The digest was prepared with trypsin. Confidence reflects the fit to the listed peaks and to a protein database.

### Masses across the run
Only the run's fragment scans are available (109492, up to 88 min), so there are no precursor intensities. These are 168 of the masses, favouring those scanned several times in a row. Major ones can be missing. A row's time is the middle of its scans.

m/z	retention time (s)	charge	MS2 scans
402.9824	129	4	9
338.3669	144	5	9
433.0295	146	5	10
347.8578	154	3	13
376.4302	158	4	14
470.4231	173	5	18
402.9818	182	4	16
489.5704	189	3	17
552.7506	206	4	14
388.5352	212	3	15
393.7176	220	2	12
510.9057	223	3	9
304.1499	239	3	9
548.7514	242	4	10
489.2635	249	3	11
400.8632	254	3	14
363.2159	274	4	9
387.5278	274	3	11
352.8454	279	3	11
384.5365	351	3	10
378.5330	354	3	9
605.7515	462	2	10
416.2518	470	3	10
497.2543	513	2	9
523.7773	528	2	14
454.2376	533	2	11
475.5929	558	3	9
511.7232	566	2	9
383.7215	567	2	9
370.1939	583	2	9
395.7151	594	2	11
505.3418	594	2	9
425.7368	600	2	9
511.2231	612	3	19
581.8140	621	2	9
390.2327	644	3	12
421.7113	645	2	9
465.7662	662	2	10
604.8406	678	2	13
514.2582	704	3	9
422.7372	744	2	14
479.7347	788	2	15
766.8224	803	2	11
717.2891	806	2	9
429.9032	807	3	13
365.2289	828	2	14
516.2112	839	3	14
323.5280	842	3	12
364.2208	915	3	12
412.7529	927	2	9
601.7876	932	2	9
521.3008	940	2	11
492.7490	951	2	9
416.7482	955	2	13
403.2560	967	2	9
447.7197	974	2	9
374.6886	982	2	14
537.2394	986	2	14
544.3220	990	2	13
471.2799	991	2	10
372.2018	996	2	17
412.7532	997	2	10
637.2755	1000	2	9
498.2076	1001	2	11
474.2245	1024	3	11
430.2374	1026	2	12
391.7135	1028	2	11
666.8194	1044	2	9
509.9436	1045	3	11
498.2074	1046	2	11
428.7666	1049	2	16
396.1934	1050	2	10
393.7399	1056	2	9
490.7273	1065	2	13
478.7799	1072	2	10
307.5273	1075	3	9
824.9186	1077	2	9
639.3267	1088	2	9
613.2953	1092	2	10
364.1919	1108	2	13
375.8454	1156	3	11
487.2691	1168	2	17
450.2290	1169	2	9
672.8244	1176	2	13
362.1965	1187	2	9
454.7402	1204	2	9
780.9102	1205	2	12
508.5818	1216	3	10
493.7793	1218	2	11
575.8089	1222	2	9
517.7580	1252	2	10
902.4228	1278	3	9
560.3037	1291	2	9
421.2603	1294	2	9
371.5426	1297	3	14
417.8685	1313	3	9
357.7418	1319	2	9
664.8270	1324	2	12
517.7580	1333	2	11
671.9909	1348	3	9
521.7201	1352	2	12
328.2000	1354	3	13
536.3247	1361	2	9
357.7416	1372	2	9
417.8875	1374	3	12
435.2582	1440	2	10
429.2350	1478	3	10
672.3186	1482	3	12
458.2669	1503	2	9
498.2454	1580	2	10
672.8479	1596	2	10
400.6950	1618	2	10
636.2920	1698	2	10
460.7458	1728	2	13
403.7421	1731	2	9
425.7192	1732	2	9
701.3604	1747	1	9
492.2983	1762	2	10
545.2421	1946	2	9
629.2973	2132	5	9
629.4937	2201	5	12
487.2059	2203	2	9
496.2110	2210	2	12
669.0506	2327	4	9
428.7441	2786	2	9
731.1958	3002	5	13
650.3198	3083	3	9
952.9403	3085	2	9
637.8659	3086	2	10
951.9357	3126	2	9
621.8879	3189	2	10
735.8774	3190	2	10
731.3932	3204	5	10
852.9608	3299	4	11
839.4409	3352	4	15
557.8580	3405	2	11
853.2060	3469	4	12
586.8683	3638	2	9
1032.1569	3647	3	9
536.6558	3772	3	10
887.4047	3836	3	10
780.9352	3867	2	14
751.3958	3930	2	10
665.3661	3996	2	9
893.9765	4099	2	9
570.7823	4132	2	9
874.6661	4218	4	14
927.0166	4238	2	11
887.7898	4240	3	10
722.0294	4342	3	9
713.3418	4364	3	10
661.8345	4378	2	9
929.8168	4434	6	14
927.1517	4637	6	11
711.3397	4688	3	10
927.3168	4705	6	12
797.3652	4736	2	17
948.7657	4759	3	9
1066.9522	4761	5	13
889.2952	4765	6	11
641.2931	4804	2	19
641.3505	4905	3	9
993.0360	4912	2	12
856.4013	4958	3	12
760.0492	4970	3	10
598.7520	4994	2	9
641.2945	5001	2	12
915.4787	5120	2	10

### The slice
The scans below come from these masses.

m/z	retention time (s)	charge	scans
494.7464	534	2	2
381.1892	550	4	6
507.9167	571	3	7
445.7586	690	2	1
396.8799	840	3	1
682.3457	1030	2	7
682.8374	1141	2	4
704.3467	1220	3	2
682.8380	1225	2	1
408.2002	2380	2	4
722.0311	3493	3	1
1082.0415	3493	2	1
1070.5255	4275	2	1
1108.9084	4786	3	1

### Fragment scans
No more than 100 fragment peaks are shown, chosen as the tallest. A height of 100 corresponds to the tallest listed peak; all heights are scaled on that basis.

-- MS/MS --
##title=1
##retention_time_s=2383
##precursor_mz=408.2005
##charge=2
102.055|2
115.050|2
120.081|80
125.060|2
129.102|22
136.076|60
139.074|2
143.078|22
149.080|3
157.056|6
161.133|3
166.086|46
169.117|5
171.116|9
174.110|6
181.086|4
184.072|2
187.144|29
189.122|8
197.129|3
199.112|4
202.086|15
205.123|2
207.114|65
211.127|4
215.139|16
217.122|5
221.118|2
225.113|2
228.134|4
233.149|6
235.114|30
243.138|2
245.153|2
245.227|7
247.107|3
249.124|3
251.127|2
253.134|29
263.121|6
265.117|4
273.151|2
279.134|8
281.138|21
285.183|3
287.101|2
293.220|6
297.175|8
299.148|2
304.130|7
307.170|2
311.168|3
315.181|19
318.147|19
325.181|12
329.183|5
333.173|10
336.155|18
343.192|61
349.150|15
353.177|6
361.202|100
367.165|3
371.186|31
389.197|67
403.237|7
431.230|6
Proposed sequence: no confident match

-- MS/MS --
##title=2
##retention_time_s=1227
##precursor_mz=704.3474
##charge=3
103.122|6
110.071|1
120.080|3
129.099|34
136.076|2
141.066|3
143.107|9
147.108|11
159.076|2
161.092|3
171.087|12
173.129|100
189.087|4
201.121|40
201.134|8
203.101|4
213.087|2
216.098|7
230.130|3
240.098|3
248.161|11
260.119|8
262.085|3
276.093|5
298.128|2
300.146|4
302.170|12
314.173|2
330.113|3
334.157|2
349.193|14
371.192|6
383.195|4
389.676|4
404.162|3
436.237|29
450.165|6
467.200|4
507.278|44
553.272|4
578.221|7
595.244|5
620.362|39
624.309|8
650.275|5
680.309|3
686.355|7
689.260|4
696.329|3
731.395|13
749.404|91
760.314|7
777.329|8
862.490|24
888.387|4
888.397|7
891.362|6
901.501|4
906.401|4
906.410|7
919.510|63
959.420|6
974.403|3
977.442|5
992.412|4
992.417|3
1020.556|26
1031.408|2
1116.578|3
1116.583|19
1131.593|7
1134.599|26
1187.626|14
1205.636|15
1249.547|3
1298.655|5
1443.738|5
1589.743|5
Proposed sequence: SLTSNM(+15.99)QQANTGIEIASTTK (99%)
Fragment ions: y2 (248.161) | y4 (436.237) | y5 (507.278) | y6 (620.362) | y7 (749.404) | y8 (862.490) | y9 (919.510) | y10 (1020.556) | y11 (1134.599) | y12 (1205.636) | b2 (201.121) | b3 (302.170) | b6 (650.275) | b8 (906.401) | b9 (977.442) | b12 (1249.547) | y9-H2O (901.501) | y11-H2O (1116.583) | y12-H2O (1187.626) | y14-H2O (1443.738) | b4-H2O (371.192) | b8-H2O (888.387) | b9-H2O (959.420) | a2 (173.129) | internal TG-H2O (141.066) | internal TG (159.076) | internal TS-CO (161.092) | internal TS (189.087) | internal TT (203.101) | internal NT (216.098) | internal NM(+15.99) (262.085) | internal EIA (314.173) | internal M(+15.99)QQ (404.162) | internal TSNM(+15.99) (450.165)

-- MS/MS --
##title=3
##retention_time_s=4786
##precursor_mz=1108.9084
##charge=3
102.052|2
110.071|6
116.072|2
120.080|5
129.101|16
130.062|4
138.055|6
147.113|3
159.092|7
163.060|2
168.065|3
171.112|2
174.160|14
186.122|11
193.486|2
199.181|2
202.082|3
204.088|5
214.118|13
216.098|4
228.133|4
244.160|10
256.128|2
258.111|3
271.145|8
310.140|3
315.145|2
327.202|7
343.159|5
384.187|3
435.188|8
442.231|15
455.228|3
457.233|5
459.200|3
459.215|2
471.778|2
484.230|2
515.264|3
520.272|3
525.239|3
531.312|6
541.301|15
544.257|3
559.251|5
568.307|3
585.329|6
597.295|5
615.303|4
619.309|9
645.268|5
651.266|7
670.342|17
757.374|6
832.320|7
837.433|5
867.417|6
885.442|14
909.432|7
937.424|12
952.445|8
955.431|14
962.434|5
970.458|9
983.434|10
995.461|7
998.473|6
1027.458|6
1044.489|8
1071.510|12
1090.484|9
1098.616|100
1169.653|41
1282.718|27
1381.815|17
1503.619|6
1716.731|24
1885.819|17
Proposed sequence: NVLDVESQWEDGSQELIVIAPTNAAISSLPK selected as M+1 (99%)
Fragment ions: y1 (147.113) | y5 (531.312) | y11 (1098.616) | y12 (1169.653) | y12^2 (585.329) | y13 (1282.718) | y14 (1381.815) | b2 (214.118) | b3 (327.202) | b4 (442.231) | b5 (541.301) | b6 (670.342) | b7 (757.374) | b8 (885.442) | b9 (1071.510) | b15 (1716.731) | y1-H2O (129.101) | b8-H2O (867.417) | a2 (186.122) | internal SQ (216.098) | internal QE (258.111) | internal QW (315.145) | internal APTN (384.187) | internal PTNAA (455.228) | internal LDVE (457.233) | internal PTNAAI (568.307) | imm W (159.092)

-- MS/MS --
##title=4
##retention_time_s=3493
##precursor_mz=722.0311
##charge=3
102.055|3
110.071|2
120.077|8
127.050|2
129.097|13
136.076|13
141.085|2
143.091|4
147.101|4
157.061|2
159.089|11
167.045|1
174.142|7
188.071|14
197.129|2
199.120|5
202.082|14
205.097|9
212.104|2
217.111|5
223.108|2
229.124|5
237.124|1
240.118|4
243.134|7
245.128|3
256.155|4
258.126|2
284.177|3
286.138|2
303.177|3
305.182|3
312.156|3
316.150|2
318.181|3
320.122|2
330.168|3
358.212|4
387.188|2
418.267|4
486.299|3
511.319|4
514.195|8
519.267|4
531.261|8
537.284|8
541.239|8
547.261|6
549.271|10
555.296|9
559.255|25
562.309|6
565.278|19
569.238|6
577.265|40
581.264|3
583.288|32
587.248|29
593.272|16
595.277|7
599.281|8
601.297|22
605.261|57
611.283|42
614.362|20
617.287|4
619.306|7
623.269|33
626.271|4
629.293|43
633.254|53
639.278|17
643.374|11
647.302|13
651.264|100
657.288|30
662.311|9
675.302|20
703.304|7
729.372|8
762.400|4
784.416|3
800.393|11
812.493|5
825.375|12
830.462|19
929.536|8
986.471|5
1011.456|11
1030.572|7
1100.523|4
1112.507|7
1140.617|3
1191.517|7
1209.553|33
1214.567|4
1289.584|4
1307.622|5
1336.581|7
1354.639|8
Proposed sequence: GNITDVAIAVPTWYTEEQR selected as M+1 (40%); or GN(+0.98)ITDVAIAVPTWYTEEQR (5%)
Fragment ions under the best match: y2 (303.177) | y5 (662.311) | y6 (825.375) | y7 (1011.456) | y8 (1112.507) | y9 (1209.553) | b8 (784.416) | imm E (102.055) | imm Y (136.076) | imm W (159.089)

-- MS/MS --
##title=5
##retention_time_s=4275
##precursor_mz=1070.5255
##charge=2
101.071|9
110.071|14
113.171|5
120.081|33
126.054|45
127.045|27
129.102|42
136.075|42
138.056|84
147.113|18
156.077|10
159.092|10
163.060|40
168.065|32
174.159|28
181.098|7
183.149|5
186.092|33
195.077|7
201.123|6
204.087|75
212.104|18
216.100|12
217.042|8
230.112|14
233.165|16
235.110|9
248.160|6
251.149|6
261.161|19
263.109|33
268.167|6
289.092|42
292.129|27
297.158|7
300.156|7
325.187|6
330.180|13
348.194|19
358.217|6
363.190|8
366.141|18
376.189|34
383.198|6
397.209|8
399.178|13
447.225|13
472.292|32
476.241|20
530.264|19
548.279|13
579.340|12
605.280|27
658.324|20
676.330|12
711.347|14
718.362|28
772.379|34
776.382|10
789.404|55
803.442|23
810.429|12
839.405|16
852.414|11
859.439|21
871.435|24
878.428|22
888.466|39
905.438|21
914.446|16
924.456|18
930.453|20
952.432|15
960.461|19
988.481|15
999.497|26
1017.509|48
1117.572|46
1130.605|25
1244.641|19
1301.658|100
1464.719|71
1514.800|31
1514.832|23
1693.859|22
Proposed sequence: FDLATQYGNLEVALEEAEK (99%)
Fragment ions: y1 (147.113) | y4 (476.241) | y5 (605.280) | y6 (718.362) | y7 (789.404) | y8 (888.466) | y9 (1017.509) | y10 (1130.605) | y11 (1244.641) | y12 (1301.658) | y13 (1464.719) | y15 (1693.859) | b3 (376.189) | b4 (447.225) | b5 (548.279) | b6 (676.330) | b7 (839.405) | y1-H2O (129.102) | y7-NH3 (772.379) | y8-NH3 (871.435) | y9-H2O (999.497) | y18-NH3^2 (988.481) | b5-H2O (530.264) | b6-H2O (658.324) | a2 (235.110) | a3 (348.194) | internal QY (292.129) | internal DLA (300.156) | imm Q (101.071) | imm F (120.081) | imm Y (136.075)

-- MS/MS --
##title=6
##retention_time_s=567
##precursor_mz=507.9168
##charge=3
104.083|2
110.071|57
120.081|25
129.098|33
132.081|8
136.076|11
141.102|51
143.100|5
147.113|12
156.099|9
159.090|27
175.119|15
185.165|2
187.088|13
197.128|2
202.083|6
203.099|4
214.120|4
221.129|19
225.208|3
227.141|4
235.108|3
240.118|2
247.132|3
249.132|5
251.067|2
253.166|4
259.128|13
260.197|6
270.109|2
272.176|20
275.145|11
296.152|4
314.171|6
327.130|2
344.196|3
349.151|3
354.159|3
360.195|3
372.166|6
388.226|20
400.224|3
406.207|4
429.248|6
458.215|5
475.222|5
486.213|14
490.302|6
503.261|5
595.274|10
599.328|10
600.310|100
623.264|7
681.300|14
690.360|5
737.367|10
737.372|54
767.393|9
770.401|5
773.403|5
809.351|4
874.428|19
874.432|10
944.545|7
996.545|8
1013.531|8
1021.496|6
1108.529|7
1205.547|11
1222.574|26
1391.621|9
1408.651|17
Proposed sequence: LWNSFHHPDNVR (99%)
Fragment ions: y1 (175.119) | y3 (388.226) | y4 (503.261) | y5 (600.310) | y6 (737.367) | y7 (874.428) | y8 (1021.496) | y9 (1108.529) | y10 (1222.574) | y11 (1408.651) | y10-NH3 (1205.547) | y11-NH3 (1391.621) | a2 (272.176) | internal NS (202.083) | internal NV (214.120) | internal SF (235.108) | internal PDN (327.130) | internal NSF (349.151) | internal SFH-H2O (354.159) | internal SFH (372.166) | internal NSFH (486.213) | imm H (110.071) | imm F (120.081) | imm W (159.090)

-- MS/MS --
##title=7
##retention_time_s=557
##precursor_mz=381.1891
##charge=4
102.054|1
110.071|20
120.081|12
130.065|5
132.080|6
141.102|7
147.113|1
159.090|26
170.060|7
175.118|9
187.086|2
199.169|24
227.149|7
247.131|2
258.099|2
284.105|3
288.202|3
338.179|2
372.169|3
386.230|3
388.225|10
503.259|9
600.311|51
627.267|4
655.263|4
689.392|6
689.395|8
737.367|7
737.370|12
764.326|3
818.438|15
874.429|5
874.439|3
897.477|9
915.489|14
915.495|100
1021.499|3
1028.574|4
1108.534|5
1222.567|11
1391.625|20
Same neutral mass as scan 6, at another charge and at about the same time. Recurring here: scan 6's y3, y4, y5, y6, y7, y8, y9 and y10.
Proposed sequence: LWNSFHHPDNVR (98%)
Fragment ions: y1 (175.118) | y3 (388.225) | y4 (503.259) | y5 (600.311) | y6 (737.370) | y7 (874.429) | y8 (1021.499) | y9 (1108.534) | y10 (1222.567) | y11-NH3 (1391.625) | internal SFH (372.169) | imm H (110.071) | imm F (120.081) | imm W (159.090)

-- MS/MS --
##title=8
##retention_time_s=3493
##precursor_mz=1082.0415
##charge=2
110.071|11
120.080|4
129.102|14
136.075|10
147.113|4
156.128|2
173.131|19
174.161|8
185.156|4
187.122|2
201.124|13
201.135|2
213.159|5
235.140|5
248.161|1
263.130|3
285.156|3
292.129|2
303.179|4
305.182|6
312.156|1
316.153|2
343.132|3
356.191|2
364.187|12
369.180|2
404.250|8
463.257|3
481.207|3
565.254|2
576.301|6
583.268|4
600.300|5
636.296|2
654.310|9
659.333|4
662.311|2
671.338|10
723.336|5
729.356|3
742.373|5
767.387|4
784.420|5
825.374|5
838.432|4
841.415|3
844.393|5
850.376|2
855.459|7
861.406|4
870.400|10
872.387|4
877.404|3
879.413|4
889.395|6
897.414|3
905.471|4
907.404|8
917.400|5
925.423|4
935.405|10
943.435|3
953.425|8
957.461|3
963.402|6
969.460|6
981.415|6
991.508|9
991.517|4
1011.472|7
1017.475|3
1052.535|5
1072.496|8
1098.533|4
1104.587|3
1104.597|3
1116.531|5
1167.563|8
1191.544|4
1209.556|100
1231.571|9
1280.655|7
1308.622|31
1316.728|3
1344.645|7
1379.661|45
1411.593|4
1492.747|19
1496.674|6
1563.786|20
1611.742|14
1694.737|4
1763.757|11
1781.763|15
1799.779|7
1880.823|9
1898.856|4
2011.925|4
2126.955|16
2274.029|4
Proposed sequence: GNITDVAIAVPTWYTEEQR (98%)
Fragment ions: y2 (303.179) | y5 (662.311) | y6 (825.374) | y9 (1209.556) | y10 (1308.622) | y11 (1379.661) | y12 (1492.747) | y13 (1563.786) | b3 (285.156) | b6 (600.300) | b7 (671.338) | b8 (784.420) | b9 (855.459) | y9-H2O (1191.544) | b4-NH3 (369.180) | b6-NH3 (583.268) | b7-NH3 (654.310) | b9-NH3 (838.432) | internal TDV (316.153) | imm Y (136.075)

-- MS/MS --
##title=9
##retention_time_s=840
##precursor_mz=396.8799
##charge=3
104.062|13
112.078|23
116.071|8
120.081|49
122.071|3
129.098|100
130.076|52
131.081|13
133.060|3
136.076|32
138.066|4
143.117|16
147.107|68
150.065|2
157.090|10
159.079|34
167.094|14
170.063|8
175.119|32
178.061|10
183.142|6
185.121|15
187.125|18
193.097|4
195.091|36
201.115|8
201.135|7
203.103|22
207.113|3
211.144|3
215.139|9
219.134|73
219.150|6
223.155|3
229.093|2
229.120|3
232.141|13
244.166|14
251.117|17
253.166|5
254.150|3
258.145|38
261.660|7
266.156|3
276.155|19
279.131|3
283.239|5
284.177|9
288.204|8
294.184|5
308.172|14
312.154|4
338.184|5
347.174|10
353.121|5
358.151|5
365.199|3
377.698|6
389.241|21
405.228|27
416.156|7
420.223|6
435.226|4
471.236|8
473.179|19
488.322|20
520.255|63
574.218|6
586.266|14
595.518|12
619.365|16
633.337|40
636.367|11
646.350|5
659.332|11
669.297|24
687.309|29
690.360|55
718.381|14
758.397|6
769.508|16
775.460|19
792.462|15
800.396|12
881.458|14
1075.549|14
Proposed sequence: LGHYDTLIQ(+0.98)K (75%)
Fragment ions: y2 (276.155) | y3 (389.241) | y7 (881.458) | y9 (1075.549) | b3 (308.172) | b4 (471.236) | b5 (586.266) | b6 (687.309) | b7 (800.396) | y2-H2O (258.145) | b6-H2O (669.297) | a2 (143.117) | imm Y (136.076)

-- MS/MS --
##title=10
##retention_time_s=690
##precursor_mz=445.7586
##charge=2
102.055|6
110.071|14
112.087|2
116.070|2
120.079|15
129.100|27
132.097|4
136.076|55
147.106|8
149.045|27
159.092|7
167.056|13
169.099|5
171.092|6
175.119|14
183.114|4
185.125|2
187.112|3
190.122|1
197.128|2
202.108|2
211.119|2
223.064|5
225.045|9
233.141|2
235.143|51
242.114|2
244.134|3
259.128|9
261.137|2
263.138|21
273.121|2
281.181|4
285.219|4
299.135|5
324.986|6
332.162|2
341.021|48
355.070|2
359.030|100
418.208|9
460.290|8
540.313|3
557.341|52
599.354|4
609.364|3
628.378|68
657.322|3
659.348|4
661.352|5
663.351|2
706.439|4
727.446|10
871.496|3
Proposed sequence: YVAPTALR (99%)
Fragment ions: y1 (175.119) | y4 (460.290) | y5 (557.341) | y6 (628.378) | y7 (727.446) | b2 (263.138) | y5-NH3 (540.313) | a2 (235.143) | imm R-NH3 (112.087) | imm Y (136.076)

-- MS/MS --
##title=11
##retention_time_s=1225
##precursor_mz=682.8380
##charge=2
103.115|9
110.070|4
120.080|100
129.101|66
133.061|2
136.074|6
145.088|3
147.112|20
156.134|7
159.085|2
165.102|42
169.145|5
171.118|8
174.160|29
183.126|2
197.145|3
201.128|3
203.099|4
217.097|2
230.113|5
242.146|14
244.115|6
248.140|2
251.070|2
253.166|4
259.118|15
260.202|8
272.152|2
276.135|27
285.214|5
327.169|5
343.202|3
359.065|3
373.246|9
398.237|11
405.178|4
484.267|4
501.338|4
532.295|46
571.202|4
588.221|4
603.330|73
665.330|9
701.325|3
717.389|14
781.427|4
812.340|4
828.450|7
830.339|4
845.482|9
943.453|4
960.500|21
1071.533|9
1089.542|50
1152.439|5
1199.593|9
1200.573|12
Proposed sequence: FQEDQN(+0.98)TQLLK (90%); or FQEDQ(+0.98)NTQLLK (5%)
Fragment ions under the best match: y1 (147.112) | y2 (260.202) | y4 (501.338) | y7 (845.482) | y8 (960.500) | y9 (1089.542) | b2 (276.135) | b3 (405.178) | y1-H2O (129.101) | y7-NH3 (828.450) | y9-H2O (1071.533) | y10-H2O (1199.593) | b10-H2O (1200.573) | a2 (248.140) | imm F (120.080)

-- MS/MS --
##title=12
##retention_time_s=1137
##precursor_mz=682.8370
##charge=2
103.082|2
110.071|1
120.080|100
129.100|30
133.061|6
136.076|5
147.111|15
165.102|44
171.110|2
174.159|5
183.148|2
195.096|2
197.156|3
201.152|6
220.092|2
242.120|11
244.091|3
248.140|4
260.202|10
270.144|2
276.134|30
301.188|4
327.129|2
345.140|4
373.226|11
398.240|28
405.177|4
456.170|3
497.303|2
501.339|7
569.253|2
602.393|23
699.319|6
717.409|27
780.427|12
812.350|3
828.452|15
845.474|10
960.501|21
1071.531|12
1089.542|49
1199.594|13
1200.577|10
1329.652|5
Same precursor as scan 11. The peaks in common include scan 11's b2, b3, y1, y4, y7, y8 and y9.
Proposed sequence: FQEDQN(+0.98)TQLLK (99%)
Fragment ions: y1 (147.111) | y4 (501.339) | y5 (602.393) | y6 (717.409) | y7 (845.474) | y8 (960.501) | y9 (1089.542) | b2 (276.134) | b3 (405.177) | y7-NH3 (828.452) | y9-H2O (1071.531) | y10-H2O (1199.594) | a2 (248.140) | internal DQ (244.091) | internal QN(+0.98)T-H2O (327.129) | internal QN(+0.98)T (345.140) | imm F (120.080)

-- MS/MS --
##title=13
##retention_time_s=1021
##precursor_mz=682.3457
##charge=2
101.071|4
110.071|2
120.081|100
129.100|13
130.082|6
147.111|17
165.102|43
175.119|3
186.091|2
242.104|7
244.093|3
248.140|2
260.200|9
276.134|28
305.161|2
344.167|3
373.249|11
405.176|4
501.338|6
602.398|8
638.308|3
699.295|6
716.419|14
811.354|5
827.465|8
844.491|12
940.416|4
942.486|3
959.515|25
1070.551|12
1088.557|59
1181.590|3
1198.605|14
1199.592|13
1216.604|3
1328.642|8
Relative to scan 12, the neutral mass is about 0.98 Da lighter. The peaks in common include scan 12's b2, b3, y1, y4 and y5. Moved by the same mass: scan 12's y6 to 716.419, y7 to 844.491, y8 to 959.515, y9 to 1088.557.
Proposed sequence: FQEDQNTQLLK (99%)
Fragment ions: y1 (147.111) | y2 (260.200) | y4 (501.338) | y5 (602.398) | y6 (716.419) | y7 (844.491) | y8 (959.515) | y9 (1088.557) | y10 (1216.604) | b2 (276.134) | b3 (405.176) | y1-H2O (129.100) | y7-NH3 (827.465) | y8-NH3 (942.486) | y9-H2O (1070.551) | y10-H2O (1198.605) | b10-H2O (1199.592) | a2 (248.140) | internal DQ (244.093) | imm Q (101.071) | imm F (120.081)

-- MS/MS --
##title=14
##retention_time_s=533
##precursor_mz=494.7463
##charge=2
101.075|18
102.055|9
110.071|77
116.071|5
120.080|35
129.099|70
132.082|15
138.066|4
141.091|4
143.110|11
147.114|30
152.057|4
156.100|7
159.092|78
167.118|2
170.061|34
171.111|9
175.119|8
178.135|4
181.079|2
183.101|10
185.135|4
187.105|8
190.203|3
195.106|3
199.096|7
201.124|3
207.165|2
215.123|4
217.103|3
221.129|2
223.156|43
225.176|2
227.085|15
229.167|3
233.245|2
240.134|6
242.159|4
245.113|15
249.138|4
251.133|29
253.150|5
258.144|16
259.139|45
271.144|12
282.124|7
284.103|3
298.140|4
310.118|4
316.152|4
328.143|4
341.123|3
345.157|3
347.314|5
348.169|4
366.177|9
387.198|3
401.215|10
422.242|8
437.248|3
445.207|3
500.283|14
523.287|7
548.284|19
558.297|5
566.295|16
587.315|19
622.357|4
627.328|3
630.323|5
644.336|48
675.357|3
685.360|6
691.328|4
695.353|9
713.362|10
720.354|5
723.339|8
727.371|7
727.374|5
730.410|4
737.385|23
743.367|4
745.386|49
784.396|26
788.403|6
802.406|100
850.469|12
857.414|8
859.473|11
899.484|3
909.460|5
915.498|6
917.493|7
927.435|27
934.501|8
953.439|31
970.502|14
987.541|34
Proposed sequence: WGTGSVRPE (99%)
Fragment ions: y2 (245.113) | y3 (401.215) | y4 (500.283) | y5 (587.315) | y6 (644.336) | y7 (745.386) | y8 (802.406) | b3 (345.157) | y7-H2O (727.374) | y8-H2O (784.396) | imm E (102.055) | imm W (159.092)

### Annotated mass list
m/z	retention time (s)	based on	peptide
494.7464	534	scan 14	WGTGSVRPE
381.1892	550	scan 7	LWNSFHHPDNVR
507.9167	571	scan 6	LWNSFHHPDNVR
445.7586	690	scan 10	YVAPTALR
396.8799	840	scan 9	LGHYDTLIQ(+0.98)K (uncertain)
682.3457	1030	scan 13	FQEDQNTQLLK
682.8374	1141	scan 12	FQEDQN(+0.98)TQLLK
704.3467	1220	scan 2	SLTSNM(+15.99)QQANTGIEIASTTK
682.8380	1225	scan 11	FQEDQN(+0.98)TQLLK (site uncertain)
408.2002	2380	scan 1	unassigned
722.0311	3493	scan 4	GNITDVAIAVPTWYTEEQR selected as M+1 (only a guess)
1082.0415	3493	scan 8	GNITDVAIAVPTWYTEEQR
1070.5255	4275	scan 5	FDLATQYGNLEVALEEAEK
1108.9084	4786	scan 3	NVLDVESQWEDGSQELIVIAPTNAAISSLPK selected as M+1